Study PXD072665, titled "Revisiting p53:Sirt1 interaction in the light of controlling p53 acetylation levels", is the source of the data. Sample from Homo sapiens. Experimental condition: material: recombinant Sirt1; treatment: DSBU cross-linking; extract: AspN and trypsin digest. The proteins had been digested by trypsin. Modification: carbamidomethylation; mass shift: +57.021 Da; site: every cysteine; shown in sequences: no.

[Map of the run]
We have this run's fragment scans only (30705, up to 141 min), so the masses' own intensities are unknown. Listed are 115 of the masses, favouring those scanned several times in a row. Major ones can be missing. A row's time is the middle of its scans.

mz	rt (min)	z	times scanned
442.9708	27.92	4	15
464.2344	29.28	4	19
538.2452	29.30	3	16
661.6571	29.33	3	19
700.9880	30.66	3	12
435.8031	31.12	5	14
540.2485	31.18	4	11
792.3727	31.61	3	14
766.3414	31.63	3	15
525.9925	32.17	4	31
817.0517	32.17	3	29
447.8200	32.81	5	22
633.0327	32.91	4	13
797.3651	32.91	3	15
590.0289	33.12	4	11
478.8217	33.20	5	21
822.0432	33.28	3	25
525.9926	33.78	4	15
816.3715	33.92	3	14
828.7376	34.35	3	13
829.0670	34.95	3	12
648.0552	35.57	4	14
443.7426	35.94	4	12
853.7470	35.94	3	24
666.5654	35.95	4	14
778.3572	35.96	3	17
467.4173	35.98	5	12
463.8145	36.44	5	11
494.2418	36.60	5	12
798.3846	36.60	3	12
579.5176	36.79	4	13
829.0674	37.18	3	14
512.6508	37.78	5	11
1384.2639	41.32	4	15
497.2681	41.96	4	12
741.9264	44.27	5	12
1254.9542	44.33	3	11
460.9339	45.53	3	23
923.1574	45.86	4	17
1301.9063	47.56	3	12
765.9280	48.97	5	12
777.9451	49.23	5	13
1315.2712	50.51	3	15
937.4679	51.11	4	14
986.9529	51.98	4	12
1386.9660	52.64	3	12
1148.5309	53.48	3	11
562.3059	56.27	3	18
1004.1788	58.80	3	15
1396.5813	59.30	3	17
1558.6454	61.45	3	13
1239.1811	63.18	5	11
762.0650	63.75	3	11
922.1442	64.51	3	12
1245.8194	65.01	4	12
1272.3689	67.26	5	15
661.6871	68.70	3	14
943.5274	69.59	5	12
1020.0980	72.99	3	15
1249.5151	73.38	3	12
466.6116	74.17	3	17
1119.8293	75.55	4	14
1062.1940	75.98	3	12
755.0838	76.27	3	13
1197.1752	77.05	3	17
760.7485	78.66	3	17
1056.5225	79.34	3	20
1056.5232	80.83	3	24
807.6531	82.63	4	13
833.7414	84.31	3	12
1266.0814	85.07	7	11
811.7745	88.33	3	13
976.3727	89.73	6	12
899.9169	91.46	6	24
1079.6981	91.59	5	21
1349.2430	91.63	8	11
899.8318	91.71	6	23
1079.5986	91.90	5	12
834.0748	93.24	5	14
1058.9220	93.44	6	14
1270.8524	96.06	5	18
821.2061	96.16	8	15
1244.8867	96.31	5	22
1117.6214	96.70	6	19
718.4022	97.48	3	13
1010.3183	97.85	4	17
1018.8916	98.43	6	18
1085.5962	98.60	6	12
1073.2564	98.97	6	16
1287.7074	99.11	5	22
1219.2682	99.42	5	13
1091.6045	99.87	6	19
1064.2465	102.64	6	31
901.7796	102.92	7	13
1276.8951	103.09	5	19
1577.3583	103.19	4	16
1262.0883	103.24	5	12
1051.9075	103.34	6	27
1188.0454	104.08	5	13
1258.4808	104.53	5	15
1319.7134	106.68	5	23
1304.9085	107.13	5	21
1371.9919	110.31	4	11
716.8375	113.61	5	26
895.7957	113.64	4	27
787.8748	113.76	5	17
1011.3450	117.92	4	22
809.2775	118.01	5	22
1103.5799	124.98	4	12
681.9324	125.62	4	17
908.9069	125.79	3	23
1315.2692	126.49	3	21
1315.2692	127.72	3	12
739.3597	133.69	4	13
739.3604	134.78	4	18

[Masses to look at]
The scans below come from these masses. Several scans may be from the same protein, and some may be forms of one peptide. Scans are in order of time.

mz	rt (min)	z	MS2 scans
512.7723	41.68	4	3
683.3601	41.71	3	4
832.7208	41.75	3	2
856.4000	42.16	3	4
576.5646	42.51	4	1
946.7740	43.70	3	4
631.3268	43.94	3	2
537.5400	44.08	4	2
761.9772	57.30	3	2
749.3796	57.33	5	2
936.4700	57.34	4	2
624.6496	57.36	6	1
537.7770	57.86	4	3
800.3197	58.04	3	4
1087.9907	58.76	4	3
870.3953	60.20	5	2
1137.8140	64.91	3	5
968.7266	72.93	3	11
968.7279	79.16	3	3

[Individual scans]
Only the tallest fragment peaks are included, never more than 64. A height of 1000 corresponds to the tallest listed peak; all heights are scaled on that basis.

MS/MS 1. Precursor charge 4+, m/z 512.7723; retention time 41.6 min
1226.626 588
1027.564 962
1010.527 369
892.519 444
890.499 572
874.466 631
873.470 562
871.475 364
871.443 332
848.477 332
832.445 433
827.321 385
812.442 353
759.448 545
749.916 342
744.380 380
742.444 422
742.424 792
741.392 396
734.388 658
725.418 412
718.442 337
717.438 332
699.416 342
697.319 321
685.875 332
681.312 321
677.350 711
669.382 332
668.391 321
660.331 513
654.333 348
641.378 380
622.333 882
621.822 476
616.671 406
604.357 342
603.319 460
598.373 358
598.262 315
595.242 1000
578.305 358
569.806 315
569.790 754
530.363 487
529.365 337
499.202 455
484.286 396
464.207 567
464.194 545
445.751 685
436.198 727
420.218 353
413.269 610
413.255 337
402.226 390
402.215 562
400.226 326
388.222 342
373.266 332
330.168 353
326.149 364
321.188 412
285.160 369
Matches:
#1 AMAIYKQSQHMTEVVRR | fairly confident, 90%
Peak assignments:
1027.564  y8
742.424  y6-17
569.790  y9-17^2
677.350  y11-17^2
445.751  y7^2
890.499  y7
873.470  y7-17
759.448  y6
621.822  y10^2
499.202  internal-HMTE
321.188  y5-17^2
741.392  y12-17^2
641.378  y5-17
1010.527  y8-17
578.305  y9^2
330.168  internal-TEV
749.916  y12^2
413.255  y3-17
529.365  y4

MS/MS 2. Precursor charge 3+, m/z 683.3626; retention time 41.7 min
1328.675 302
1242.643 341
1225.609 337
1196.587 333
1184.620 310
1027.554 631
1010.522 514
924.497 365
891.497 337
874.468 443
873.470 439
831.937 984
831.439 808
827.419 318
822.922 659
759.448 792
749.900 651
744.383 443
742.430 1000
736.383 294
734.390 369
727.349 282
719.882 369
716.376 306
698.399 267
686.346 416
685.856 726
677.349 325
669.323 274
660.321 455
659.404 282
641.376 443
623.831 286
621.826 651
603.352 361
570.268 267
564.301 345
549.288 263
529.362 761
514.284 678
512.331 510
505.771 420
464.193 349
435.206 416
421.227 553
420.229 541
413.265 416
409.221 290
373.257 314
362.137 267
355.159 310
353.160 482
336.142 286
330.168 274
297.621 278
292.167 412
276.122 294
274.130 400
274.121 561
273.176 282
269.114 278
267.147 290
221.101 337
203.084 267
Same neutral mass as scan 1, in a different charge state and at about the same time. Recurring here: that scan's y4, y6, y8, y10^2 and y12^2.
Matches:
#1 AMAIYKQSQHMTEVVRR | confident, 99%
Peak assignments:
742.430  y6-17
831.937  y13^2 13C
831.439  y13^2
759.448  y6
529.362  y4
685.856  y11^2
514.284  y8^2
822.922  y13-17^2
621.826  y10^2
749.900  y12^2
1027.554  y8
274.121  b3
420.229  internal-YKQ
1010.522  y8-17
512.331  y4-17
353.160  internal-SQH
641.376  y5-17
874.468  y7-17 13C
873.470  y7-17
505.771  y8-17^2
413.265  y3-17
292.167  internal-YK
1242.643  y10
1225.609  y10-17
677.349  parent-18^3
330.168  internal-TEV
203.084  b2

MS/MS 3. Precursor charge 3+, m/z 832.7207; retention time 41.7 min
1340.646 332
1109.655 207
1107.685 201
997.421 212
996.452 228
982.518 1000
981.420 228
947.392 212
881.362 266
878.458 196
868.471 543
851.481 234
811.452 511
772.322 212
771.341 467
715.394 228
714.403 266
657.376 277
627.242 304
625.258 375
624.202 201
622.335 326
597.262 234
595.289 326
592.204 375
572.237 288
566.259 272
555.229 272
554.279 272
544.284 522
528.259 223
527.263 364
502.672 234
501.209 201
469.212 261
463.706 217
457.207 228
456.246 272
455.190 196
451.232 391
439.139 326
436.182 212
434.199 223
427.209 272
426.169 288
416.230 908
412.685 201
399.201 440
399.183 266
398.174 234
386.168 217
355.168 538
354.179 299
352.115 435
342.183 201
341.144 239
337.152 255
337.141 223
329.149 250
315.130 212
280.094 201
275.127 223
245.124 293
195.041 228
Matches:
#1 AGGEQEAQATAAAGEGDNGPGLQGPSR | fairly confident, 90%
Peak assignments:
982.518  y10
416.230  y4
868.471  y9
544.284  y5
811.452  y8
771.341  b8
399.201  y4-17
625.258  b7-18
527.263  y5-17
1340.646  y14
245.124  y2-17
426.169  b5-17
572.237  b6
657.376  y6
714.403  y7
329.149  internal-QEA
457.207  internal-QEAQ
996.452  b11-18
315.130  b4
997.421  b11-17
342.183  y3-17

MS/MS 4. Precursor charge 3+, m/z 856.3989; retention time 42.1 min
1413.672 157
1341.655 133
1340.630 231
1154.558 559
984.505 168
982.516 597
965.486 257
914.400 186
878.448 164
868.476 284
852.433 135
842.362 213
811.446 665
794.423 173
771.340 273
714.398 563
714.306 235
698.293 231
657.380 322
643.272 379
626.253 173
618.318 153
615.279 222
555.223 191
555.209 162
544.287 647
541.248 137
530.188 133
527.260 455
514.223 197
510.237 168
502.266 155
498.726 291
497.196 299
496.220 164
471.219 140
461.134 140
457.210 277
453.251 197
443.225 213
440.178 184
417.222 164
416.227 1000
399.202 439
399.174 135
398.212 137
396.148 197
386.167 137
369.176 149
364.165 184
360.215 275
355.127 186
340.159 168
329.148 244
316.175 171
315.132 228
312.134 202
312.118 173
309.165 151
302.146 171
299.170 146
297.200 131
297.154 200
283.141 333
Relative to scan 3, this peptide measures about 71.03 Da heavier. Recurring here: scan 3's y4, y5, y6, y7, y8, y9, y10 and y14. Shifted by that mass: scan 3's b4 to 386.167 (b5 here), b6 to 643.272 (b7 here), b8 to 842.362 (b9 here).
Matches:
#1 AAGGEQEAQATAAAGEGDNGPGLQGPSR | confident, 99%
Peak assignments:
416.227  y4
811.446  y8
544.287  y5
982.516  y10
714.398  y7
1154.558  y12
527.260  y5-17
399.202  y4-17
643.272  b7
283.141  internal-QGP
657.380  y6
497.196  b6-17
868.476  y9
457.210  internal-QEAQ
965.486  y10-17
329.148  internal-QEA
714.306  b8
1340.630  y14
315.132  internal-GEQ
615.279  a7
842.362  b9
453.251  internal-PGLQG
514.223  b6
626.253  b7-17
794.423  y8-17
496.220  b6-18
299.170  internal-GLQ
386.167  b5
398.212  y4-18

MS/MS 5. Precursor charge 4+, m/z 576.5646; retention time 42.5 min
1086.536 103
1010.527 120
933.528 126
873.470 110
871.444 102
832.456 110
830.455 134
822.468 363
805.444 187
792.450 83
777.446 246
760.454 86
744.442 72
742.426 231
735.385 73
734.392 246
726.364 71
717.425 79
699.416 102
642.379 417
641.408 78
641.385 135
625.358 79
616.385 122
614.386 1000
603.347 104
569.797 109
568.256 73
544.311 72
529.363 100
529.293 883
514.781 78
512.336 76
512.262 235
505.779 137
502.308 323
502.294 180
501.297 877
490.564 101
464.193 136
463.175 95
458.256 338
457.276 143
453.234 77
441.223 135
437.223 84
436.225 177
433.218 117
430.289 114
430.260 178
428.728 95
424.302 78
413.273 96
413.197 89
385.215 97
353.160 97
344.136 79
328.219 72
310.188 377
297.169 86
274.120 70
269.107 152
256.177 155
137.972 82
Relative to scan 2, the neutral mass is about 255.16 Da heavier. The peaks in common include that scan's y4. Shifted by that mass: that scan's b2 to 458.256 (b4 here), b3 to 529.293 (b5 here).
Matches:
#1 VRAMAIYKQSQHMTEVVRR | confident, 99%
Peak assignments:
614.386  a6
529.293  b5
501.297  a5
642.379  b6
310.188  b3-17
458.256  b4
777.446  a7
512.262  b5-17
742.426  y6-17
805.444  b7
430.260  a4
256.177  b2
441.223  b4-17
933.528  b8
1010.527  y8-17
430.289  y3
873.470  y7-17
569.797  y9-17^2
529.363  y4
353.160  internal-SQH
625.358  b6-17
512.336  y4-17
735.385  y18^3

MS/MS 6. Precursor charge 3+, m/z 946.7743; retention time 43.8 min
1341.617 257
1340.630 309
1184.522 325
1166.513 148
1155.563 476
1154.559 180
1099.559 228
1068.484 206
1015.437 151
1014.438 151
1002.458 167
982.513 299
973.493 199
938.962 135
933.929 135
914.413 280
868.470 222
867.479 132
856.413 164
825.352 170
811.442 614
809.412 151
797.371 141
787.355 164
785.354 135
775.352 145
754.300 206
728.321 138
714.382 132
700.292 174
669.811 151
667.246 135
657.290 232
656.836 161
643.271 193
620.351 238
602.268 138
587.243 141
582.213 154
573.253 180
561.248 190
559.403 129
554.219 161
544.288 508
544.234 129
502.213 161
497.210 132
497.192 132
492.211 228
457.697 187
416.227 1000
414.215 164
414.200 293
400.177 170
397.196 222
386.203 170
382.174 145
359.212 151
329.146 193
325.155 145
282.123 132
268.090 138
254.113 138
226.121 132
Compared with scan 4, the neutral mass is about 271.13 Da heavier. Shared peaks include that scan's y4, y5, y8, y9, y10, y12 and y14. Moved by the same mass: scan 4's b5 to 657.290 (b8 here), b6 to 785.354 (b9 here).
Matches:
#1 EAAAAGGEQEAQATAAAGEGDNGPGLQGPSR | fairly confident, 90%
Peak assignments:
416.227  y4
811.442  y8
544.288  y5
1184.522  b13
1340.630  y14
982.513  y10
414.200  b5
657.290  b8
868.470  y9
329.146  internal-QEA
1154.559  y12
386.203  a5
359.212  y3
1166.513  b13-18
325.155  b4-18
254.113  b3-18
785.354  b9

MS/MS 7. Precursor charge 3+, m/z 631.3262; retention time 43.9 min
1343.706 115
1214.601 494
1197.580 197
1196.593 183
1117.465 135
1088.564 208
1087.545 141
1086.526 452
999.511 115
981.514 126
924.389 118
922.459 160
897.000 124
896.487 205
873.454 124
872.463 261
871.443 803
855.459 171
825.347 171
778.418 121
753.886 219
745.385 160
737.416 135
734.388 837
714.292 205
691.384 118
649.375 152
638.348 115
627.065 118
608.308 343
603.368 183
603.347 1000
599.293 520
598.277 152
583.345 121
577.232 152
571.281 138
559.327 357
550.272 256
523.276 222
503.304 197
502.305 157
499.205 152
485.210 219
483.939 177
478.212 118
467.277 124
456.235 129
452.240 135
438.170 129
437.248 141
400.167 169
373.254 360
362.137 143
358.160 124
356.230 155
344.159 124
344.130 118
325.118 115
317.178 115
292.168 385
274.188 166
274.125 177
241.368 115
Against scan 1, the neutral mass is about 156.10 Da lighter. Shifted by that mass: scan 1's y4 to 373.254 (y3 here), y6 to 603.347 (y5 here), y7 to 734.388 (y6 here), y8 to 871.443 (y7 here).
Matches:
#1 AMAIYKQSQHMTEVVR | confident, 99%
Peak assignments:
603.347  y5
734.388  y6
871.443  y7
599.293  y10-17^2
1214.601  y10
1086.526  y9
292.168  internal-YK
373.254  y3
550.272  b5
1197.580  y10-17
1196.593  y10-18
274.125  b3
274.188  y2
502.305  y4
356.230  y3-17
362.137  internal-MTE
571.281  b10-17^2
344.159  internal-QSQ
344.130  internal-MTE-18
999.511  y8

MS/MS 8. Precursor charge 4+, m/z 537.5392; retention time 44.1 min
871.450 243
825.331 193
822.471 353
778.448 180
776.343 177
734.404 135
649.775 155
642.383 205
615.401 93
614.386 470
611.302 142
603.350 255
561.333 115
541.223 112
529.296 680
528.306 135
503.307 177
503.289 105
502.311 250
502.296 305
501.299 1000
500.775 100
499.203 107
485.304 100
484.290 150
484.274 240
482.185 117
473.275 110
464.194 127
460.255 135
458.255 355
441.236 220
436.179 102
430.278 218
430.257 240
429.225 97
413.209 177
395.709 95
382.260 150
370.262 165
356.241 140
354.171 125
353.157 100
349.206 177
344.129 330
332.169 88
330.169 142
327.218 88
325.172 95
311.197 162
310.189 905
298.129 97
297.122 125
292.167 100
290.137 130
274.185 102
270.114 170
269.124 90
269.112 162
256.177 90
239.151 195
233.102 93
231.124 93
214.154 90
Compared with scan 5, this peptide measures about 156.10 Da lighter. Shared peaks include that scan's b2, b4, b5 and b6. Shifted by that mass: that scan's y3 to 274.185 (y2 here).
Matches:
#1 VRAMAIYKQSQHMTEVVR | confident, 99%
Peak assignments:
501.299  a5
310.189  b3-17
529.296  b5
614.386  a6
458.255  b4
502.296  y4
603.350  y5
871.450  y7
441.236  b4-17
642.383  b6
239.151  b2-17
484.290  y4-18
330.169  internal-TEV
734.404  y6
499.203  internal-HMTE
274.185  y2
353.157  internal-SQH
256.177  b2
327.218  b3

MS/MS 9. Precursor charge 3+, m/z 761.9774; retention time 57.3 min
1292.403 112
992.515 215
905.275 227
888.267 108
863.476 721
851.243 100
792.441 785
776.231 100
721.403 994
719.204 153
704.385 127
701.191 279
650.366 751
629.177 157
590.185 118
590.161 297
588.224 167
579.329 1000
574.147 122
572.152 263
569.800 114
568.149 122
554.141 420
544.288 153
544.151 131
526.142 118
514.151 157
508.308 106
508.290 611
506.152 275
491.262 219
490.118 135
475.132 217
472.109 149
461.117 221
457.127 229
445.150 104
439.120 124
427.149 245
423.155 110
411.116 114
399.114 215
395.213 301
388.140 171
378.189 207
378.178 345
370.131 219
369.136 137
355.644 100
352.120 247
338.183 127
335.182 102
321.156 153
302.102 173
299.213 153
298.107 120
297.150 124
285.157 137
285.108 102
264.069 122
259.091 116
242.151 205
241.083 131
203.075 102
Matches:
#1 EDDDDEGEEEEEAAAAAIGYR | confident, 99%
Peak assignments:
579.329  y5
721.403  y7
792.441  y8
650.366  y6
863.476  y9
508.290  y4
378.178  y3-17
590.161  b5
701.191  b6-18
572.152  b5-18
457.127  b4-18
905.275  b8
461.117  internal-DDDD
491.262  y4-17
475.132  b4
992.515  y10
242.151  internal-AIG
302.102  internal-DEG
388.140  internal-EEE
321.156  y2-17
719.204  b6
285.157  internal-AAAA
338.183  y2
704.385  y7-17
1292.403  b11
776.231  b7

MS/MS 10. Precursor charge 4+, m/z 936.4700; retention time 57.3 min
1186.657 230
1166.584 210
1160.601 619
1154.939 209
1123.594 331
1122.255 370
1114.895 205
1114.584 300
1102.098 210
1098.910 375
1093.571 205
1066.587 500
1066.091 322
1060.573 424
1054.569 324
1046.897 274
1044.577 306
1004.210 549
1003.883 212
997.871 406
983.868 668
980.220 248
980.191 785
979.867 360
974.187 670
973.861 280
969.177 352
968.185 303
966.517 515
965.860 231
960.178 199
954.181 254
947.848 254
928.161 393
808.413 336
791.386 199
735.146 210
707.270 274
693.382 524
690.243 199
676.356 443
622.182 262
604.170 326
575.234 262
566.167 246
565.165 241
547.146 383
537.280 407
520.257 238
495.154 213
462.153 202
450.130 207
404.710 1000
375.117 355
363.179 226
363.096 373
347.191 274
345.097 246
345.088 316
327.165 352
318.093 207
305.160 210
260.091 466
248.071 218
Matches:
#1 CSDSDGLAPPQHLIRVEGNLRVEYLDDRNTFR | fairly confident, 90%
Peak assignments:
404.710  y6^2
693.382  y5
260.091  internal-SDG
676.356  y5-17
537.280  y4
547.146  b5-18
363.096  b3
979.867  y24^3
375.117  internal-DSDG
808.413  y6
604.170  b6-18
345.088  b3-18
347.191  y5^2
622.182  b6
565.165  b5
520.257  y4-17
363.179  internal-PQH
248.071  b2
305.160  y2-17
318.093  internal-DSD
450.130  b4
791.386  y6-17

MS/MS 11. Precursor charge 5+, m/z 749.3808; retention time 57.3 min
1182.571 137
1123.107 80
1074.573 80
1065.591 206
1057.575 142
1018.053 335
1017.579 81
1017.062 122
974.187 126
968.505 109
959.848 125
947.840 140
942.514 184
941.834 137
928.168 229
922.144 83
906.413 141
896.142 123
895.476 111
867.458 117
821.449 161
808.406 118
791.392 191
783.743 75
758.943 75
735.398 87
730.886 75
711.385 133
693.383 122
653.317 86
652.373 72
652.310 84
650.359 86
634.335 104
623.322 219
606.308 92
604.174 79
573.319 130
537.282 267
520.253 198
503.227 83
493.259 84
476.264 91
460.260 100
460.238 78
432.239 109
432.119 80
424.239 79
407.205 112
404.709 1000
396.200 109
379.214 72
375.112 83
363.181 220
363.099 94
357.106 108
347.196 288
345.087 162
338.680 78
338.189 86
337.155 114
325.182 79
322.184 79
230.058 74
The same neutral mass as scan 10, at another charge and at about the same time. Recurring here: scan 10's b3, y4, y5, y5^2, y6 and y6^2.
Matches:
#1 CSDSDGLAPPQHLIRVEGNLRVEYLDDRNTFR | tentative, 60%
Peak assignments:
404.709  y6^2
347.196  y5^2
537.282  y4
363.181  internal-PQH
623.322  y15^3
520.253  y4-17
791.392  y6-17
345.087  b3-18
906.413  y7-17
1182.571  y9-17
573.319  internal-PPQHL
693.383  y5
808.406  y6
396.200  y6-17^2
363.099  b3
476.264  internal-PQHL
338.189  y5-18^2
432.119  b4-18
604.174  b6-18
338.680  y5-17^2
230.058  b2-18
379.214  internal-QHL

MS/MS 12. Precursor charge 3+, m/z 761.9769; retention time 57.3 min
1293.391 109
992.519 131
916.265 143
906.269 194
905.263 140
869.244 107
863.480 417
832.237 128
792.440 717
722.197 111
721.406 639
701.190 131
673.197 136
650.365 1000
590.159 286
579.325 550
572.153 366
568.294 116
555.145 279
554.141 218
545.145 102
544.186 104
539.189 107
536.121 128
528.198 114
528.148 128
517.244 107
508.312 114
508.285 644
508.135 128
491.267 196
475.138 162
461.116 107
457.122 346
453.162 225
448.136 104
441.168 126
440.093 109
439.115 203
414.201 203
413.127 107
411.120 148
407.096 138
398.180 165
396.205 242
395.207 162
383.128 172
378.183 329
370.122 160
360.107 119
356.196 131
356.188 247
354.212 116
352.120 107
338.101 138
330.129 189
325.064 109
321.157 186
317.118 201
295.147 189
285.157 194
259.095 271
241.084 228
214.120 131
The same precursor as scan 9 and at about the same time. Shared peaks include that scan's b8, y4, y5, y6, y7, y8, y9 and y10.
Matches:
#1 EDDDDEGEEEEEAAAAAIGYR | confident, 99%
Peak assignments:
650.365  y6
792.440  y8
508.285  y4
721.406  y7
579.325  y5
863.480  y9
572.153  b5-18
457.122  b4-18
378.183  y3-17
590.159  b5
259.095  internal-EE
241.084  internal-EE-18
491.267  y4-17
285.157  internal-AAAA
330.129  internal-EEA
321.157  y2-17
395.207  y3
475.138  b4
905.263  b8
214.120  internal-AAA
701.190  b6-18
992.519  y10
360.107  b3
461.116  internal-DDDD

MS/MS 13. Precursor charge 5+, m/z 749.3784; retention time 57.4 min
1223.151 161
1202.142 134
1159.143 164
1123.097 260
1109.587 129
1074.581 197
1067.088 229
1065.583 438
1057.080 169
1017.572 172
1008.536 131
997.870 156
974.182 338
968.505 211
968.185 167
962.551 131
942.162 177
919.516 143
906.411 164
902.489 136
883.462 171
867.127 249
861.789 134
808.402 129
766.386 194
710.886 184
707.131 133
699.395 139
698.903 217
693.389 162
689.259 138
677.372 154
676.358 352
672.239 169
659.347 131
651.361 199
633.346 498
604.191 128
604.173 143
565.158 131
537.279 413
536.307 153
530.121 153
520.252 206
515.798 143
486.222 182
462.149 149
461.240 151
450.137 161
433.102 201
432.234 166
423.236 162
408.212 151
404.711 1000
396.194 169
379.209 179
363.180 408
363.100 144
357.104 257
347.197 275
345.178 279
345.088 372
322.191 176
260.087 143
The same neutral mass as scan 10, at another charge and at about the same time. The peaks in common include that scan's b3, b4, b5, y4, y5, y5^2, y6 and y6^2.
Matches:
#1 CSDSDGLAPPQHLIRVEGNLRVEYLDDRNTFR | fairly confident, 90%
Peak assignments:
404.711  y6^2
537.279  y4
363.180  internal-PQH
345.088  b3-18
676.358  y5-17
347.197  y5^2
520.252  y4-17
322.191  y2
396.194  y6-17^2
906.411  y7-17
423.236  y3
693.389  y5
450.137  b4
363.100  b3
604.173  b6-18
565.158  b5
808.402  y6

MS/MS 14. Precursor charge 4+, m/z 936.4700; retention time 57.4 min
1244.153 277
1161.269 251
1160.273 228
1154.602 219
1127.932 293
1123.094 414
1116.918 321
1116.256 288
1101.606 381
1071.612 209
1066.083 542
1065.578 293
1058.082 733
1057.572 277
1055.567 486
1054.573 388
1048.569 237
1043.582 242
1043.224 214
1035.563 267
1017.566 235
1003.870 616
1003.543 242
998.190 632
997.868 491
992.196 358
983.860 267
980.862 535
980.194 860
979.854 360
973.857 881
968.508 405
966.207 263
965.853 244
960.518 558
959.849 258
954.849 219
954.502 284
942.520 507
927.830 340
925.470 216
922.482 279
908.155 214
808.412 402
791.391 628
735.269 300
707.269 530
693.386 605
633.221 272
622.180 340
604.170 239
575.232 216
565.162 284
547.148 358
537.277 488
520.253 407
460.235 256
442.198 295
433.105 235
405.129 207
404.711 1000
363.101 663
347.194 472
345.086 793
Same precursor as scan 10 and at about the same time. The peaks in common include scan 10's b5, b6, y4, y5, y5^2, y6, y6^2 and y24^3.
Matches:
#1 CSDSDGLAPPQHLIRVEGNLRVEYLDDRNTFR | fairly confident, 90%
Peak assignments:
404.711  y6^2
980.194  y24^3 13C
345.086  b3-18
363.101  b3
791.391  y6-17
1003.870  y25^3 13C
693.386  y5
707.269  a7
537.277  y4
347.194  y5^2
520.253  y4-17
808.412  y6
979.854  y24^3
547.148  b5-18
622.180  b6
735.269  b7
565.162  b5
460.235  internal-PPQH
1003.543  y25^3
604.170  b6-18
925.470  y15-18^2
405.129  internal-SDSD

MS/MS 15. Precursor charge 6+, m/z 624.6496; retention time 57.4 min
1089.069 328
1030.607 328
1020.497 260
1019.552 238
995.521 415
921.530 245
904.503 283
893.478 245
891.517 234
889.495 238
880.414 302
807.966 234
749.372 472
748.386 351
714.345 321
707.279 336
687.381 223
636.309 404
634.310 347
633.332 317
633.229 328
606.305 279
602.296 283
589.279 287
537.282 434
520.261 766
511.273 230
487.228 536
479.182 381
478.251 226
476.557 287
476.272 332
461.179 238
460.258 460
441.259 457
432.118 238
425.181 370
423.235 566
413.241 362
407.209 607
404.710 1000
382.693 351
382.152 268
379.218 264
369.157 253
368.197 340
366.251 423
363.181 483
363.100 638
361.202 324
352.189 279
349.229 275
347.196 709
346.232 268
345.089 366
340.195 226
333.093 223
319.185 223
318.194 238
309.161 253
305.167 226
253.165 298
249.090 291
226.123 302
The same neutral mass as scan 13, in a different charge state and at about the same time. Recurring here: that scan's b3, y3, y4, y5^2 and y6^2.
Matches:
#1 CSDSDGLAPPQHLIRVEGNLRVEYLDDRNTFR | tentative, 60%
Peak assignments:
404.710  y6^2
520.261  y4-17
347.196  y5^2
363.100  b3
423.235  y3
487.228  internal-DRNT
363.181  internal-PQH
441.259  internal-GNLR
537.282  y4
345.089  b3-18
432.118  b4-18

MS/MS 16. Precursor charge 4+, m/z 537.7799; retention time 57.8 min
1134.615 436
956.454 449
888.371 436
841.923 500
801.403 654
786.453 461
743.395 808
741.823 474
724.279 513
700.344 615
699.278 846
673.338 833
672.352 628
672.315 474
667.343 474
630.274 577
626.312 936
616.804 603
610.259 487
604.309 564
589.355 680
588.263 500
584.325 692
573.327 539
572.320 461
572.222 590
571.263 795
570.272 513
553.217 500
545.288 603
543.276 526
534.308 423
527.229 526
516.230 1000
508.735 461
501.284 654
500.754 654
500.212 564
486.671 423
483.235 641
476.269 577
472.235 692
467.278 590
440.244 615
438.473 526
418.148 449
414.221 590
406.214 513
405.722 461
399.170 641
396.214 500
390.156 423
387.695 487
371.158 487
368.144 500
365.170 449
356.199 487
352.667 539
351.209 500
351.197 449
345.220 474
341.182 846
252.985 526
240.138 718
Matches: not identified

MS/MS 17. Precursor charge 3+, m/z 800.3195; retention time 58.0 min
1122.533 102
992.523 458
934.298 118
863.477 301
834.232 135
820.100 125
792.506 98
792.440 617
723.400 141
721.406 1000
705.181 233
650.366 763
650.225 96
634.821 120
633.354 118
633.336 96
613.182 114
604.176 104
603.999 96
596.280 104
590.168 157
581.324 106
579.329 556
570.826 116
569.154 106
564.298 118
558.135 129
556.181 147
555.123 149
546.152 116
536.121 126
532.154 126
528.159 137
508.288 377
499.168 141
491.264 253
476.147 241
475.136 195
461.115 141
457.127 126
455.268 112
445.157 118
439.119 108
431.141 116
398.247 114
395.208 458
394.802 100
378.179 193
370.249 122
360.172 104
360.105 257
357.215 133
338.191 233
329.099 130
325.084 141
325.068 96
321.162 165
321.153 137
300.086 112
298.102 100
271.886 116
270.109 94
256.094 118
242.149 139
Against scan 9, the neutral mass is about 115.03 Da heavier. The peaks in common include that scan's y4, y5, y6, y7, y8, y9 and y10. Shifted by that mass: that scan's b4 to 590.168 (b5 here), b5 to 705.181 (b6 here), b6 to 834.232 (b7 here).
Matches:
#1 DEDDDDEGEEEEEAAAAAIGYR | confident, 99%
Peak assignments:
721.406  y7
650.366  y6
792.440  y8
579.329  y5
395.208  y3
992.523  y10
508.288  y4
863.477  y9
360.105  b3
491.264  y4-17
705.181  b6
475.136  b4
378.179  y3-17
590.168  b5
461.115  internal-DDDD
242.149  internal-AIG
321.153  y2-17
834.232  b7
457.127  b4-18
445.157  internal-EGEE
431.141  internal-DEGE
633.336  y6-17

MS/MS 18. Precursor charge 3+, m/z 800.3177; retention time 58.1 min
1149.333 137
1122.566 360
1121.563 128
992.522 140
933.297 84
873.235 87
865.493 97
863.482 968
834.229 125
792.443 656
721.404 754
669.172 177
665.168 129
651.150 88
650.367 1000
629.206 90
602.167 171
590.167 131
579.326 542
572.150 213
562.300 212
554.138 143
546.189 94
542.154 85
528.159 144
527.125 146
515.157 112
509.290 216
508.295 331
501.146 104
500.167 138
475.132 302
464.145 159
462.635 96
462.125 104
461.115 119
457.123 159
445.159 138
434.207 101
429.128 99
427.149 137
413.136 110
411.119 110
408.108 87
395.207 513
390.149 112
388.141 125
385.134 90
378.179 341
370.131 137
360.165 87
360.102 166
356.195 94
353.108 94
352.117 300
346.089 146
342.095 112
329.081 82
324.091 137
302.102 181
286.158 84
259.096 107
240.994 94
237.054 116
The same precursor as scan 17 and at about the same time. Recurring here: that scan's y3, y4, y5, y6, y7, y8, y9 and y10.
Matches:
#1 DEDDDDEGEEEEEAAAAAIGYR | confident, 99%
Peak assignments:
650.367  y6
863.482  y9
721.404  y7
792.443  y8
579.326  y5
395.207  y3
378.179  y3-17
508.295  y4
475.132  b4
572.150  b5-18
562.300  y5-17
302.102  internal-DEG
360.102  b3
457.123  b4-18
346.089  internal-DDD
992.522  y10
445.159  internal-EGEE
1149.333  b10
590.167  b5
1121.563  y11
388.141  internal-EEE
834.229  b7
461.115  internal-DDDD
342.095  b3-18
259.096  internal-EE
873.235  b8-18

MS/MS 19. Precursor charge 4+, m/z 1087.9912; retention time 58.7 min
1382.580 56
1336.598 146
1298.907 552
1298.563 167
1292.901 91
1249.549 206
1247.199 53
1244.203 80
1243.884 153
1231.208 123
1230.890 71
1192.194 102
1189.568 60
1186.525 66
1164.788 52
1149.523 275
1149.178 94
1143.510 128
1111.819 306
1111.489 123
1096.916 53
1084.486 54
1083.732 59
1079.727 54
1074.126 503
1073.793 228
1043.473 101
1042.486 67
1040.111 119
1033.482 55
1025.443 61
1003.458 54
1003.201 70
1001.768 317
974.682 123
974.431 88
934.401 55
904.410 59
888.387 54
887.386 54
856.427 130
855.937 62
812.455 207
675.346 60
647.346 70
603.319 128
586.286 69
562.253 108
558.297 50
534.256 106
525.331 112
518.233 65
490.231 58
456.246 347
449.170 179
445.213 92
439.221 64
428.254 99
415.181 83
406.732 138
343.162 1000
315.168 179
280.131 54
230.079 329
Matches:
#1 DNLLFGDEIITN[+0.9840]GFHSCESDEEDRASHASSSDWTPRPR | leaning, 65%
#2 DNLLFGDEIITNGFHSCESDEEDRASHASSSDWTPRPR isolated at M+1 | doubtful, 25%
Deamidation and a 13C precursor both add about 1 Da.
Peak assignments (best match):
343.162  b3
1298.907  y34^3 13C
1074.126  y28^3 13C
456.246  b4
230.079  b2
1001.768  y26^3
1111.819  y29^3 13C
1073.793  y28^3
812.455  y6
1249.549  y33^3
315.168  a3
449.170  internal-FGDE
1298.563  y34^3
406.732  y6^2
603.319  b5
1143.510  y20^2
1111.489  y29^3
1040.111  y27^3
525.331  y4
1192.194  y31^3
428.254  a4
1149.178  y30^3
586.286  b5-17
1042.486  y18^2
439.221  b4-17
855.937  y15^2
904.410  b8
1083.732  parent-17^4
1033.482  y18-18^2
887.386  b8-17
888.387  b8-17 13C

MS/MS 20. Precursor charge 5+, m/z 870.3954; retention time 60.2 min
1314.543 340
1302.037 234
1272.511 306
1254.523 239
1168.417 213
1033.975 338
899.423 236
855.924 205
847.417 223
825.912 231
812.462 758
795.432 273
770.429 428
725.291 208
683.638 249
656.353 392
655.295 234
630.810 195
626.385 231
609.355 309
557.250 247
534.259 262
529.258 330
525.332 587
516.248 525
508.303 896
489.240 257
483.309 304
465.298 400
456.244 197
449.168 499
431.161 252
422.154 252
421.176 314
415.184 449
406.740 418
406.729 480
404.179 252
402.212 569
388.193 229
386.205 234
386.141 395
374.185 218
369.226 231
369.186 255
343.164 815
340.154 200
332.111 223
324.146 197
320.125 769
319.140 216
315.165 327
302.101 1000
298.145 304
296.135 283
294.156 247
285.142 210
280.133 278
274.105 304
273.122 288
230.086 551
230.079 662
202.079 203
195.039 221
Matches:
#1 DNLLFGDEIITNGFHSCESDEEDRASHASSSDWTPRPR | tentative, 60%
Peak assignments:
302.101  internal-GDE
508.303  y4-17
343.164  b3
320.125  internal-FGD
812.462  y6
230.079  b2
525.332  y4
449.168  internal-FGDE
406.729  y6^2
415.184  internal-GDEI
1033.975  y18-17^2
315.165  a3
609.355  y5-17
273.122  internal-TNG
296.135  internal-ASH
795.432  y6-17
386.205  internal-ITNG
626.385  y5
332.111  internal-ESD
847.417  y15-17^2
319.140  internal-NGF
855.924  y15^2
202.079  a2
456.244  b4

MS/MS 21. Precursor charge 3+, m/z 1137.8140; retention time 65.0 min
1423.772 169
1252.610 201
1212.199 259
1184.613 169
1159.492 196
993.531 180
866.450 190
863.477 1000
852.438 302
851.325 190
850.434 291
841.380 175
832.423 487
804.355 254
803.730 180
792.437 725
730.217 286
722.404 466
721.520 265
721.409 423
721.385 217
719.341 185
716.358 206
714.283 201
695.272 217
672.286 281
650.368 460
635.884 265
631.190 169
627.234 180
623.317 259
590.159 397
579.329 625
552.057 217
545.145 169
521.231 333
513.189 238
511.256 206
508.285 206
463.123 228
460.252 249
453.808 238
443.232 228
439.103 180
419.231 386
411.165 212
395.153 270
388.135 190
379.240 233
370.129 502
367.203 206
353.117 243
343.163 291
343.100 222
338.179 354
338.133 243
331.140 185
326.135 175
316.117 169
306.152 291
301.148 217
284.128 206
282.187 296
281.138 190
Against scan 17, this peptide measures about 1012.48 Da heavier. Recurring here: that scan's y5, y6, y7, y8 and y9.
Matches:
#1 EPPLADNLYDEDDDDEGEEEEEAAAAAIGYR | fairly confident, 90%
Peak assignments:
863.477  y9
792.437  y8
579.329  y5
370.129  internal-EEE-18
832.423  b8-18
650.368  y6
721.409  y7
419.231  b4-18
338.179  y2
521.231  internal-LYDE
306.152  b3-18
343.163  internal-DNL
850.434  b8
623.317  b6
508.285  b5
511.256  internal-PLADN
388.135  internal-EEE
719.341  b7-18
316.117  internal-EGE

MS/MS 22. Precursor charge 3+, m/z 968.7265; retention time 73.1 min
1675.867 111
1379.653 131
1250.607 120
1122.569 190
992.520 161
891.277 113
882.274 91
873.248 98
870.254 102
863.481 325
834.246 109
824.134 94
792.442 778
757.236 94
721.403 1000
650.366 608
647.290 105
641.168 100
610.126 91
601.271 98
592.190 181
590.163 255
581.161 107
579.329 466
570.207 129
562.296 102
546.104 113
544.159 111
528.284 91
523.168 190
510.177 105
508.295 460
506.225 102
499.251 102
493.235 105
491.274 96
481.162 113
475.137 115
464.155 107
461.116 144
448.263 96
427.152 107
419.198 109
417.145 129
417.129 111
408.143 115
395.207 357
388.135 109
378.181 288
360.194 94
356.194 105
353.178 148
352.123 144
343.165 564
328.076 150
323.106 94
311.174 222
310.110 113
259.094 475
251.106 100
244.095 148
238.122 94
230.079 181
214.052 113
Relative to scan 17, this peptide measures about 505.22 Da heavier. The peaks in common include that scan's y3, y4, y5, y6, y7, y8, y9 and y10.
Matches:
#1 DNLYDEDDDDEGEEEEEAAAAAIGYR | confident, 99%
Peak assignments:
721.403  y7
792.442  y8
650.366  y6
343.165  b3
259.094  internal-EE
579.329  y5
508.295  y4
395.207  y3
863.481  y9
378.181  y3-17
523.168  internal-YDED
230.079  b2
992.520  y10
461.116  internal-DDDD
1379.653  y13
1250.607  y12
408.143  internal-YDE
475.137  internal-DEDD
417.129  internal-DDEG
388.135  internal-EEE
506.225  b4
562.296  y5-17

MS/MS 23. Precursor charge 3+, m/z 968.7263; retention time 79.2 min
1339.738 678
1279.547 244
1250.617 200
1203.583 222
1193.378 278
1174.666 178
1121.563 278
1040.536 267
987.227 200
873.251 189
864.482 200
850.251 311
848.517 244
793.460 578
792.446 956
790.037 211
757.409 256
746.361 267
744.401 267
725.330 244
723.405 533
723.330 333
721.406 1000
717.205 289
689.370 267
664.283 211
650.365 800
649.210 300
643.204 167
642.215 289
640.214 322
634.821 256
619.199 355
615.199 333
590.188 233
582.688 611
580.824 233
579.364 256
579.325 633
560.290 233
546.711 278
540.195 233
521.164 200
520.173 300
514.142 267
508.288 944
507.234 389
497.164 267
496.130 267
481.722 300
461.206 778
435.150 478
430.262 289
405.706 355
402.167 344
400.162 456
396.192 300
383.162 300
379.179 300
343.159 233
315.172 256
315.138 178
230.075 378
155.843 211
Same precursor as scan 22, but 6 min later. Recurring here: that scan's b2, b3, y4, y5, y6, y7, y8 and y12.
Matches:
#1 DNLYDEDDDDEGEEEEEAAAAAIGYR | fairly confident, 90%
Peak assignments:
721.406  y7
792.446  y8
508.288  y4
650.365  y6
579.325  y5
230.075  b2
1121.563  y11
1193.378  b10-17
315.172  a3
343.159  b3
1250.617  y12

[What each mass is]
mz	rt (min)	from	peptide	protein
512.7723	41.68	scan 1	AMAIYKQSQHMTEVVRR	TP53
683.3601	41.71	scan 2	AMAIYKQSQHMTEVVRR	TP53
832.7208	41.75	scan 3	AGGEQEAQATAAAGEGDNGPGLQGPSR	SIRT1
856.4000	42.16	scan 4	AAGGEQEAQATAAAGEGDNGPGLQGPSR	SIRT1
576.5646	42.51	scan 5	VRAMAIYKQSQHMTEVVRR	TP53
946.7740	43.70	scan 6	EAAAAGGEQEAQATAAAGEGDNGPGLQGPSR	SIRT1
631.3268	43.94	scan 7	AMAIYKQSQHMTEVVR	TP53
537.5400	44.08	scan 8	VRAMAIYKQSQHMTEVVR	TP53
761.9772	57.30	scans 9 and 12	EDDDDEGEEEEEAAAAAIGYR	SIRT1
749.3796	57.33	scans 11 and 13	CSDSDGLAPPQHLIRVEGNLRVEYLDDRNTFR	TP53
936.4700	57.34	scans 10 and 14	CSDSDGLAPPQHLIRVEGNLRVEYLDDRNTFR	TP53
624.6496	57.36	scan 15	CSDSDGLAPPQHLIRVEGNLRVEYLDDRNTFR (uncertain)	TP53, if the peptide is right
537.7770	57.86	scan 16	unassigned	-
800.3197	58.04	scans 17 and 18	DEDDDDEGEEEEEAAAAAIGYR	SIRT1
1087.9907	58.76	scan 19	DNLLFGDEIITN[+0.9840]GFHSCESDEEDRASHASSSDWTPRPR (uncertain)	SIRT1
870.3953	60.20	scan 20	DNLLFGDEIITNGFHSCESDEEDRASHASSSDWTPRPR (uncertain)	SIRT1, if the peptide is right
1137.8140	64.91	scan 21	EPPLADNLYDEDDDDEGEEEEEAAAAAIGYR	SIRT1
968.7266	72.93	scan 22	DNLYDEDDDDEGEEEEEAAAAAIGYR	SIRT1
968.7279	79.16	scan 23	DNLYDEDDDDEGEEEEEAAAAAIGYR	SIRT1

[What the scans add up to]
- Scans 1, 2, 5, 7, 8, 10, 13 and 14: 5 peptides of Cellular tumor antigen p53 (TP53, P04637). These scans cover residues 157-175 and 182-213 of its 393 residues. Scans 11 and 15 may belong here too.
- Scans 3, 4, 6, 9, 12, 17, 18, 19, 21, 22 and 23: 8 peptides of NAD-dependent protein deacetylase sirtuin-1 (SIRT1, Q96EB6). These scans cover residues 82-181 of its 747 residues. Scan 20 may belong here too.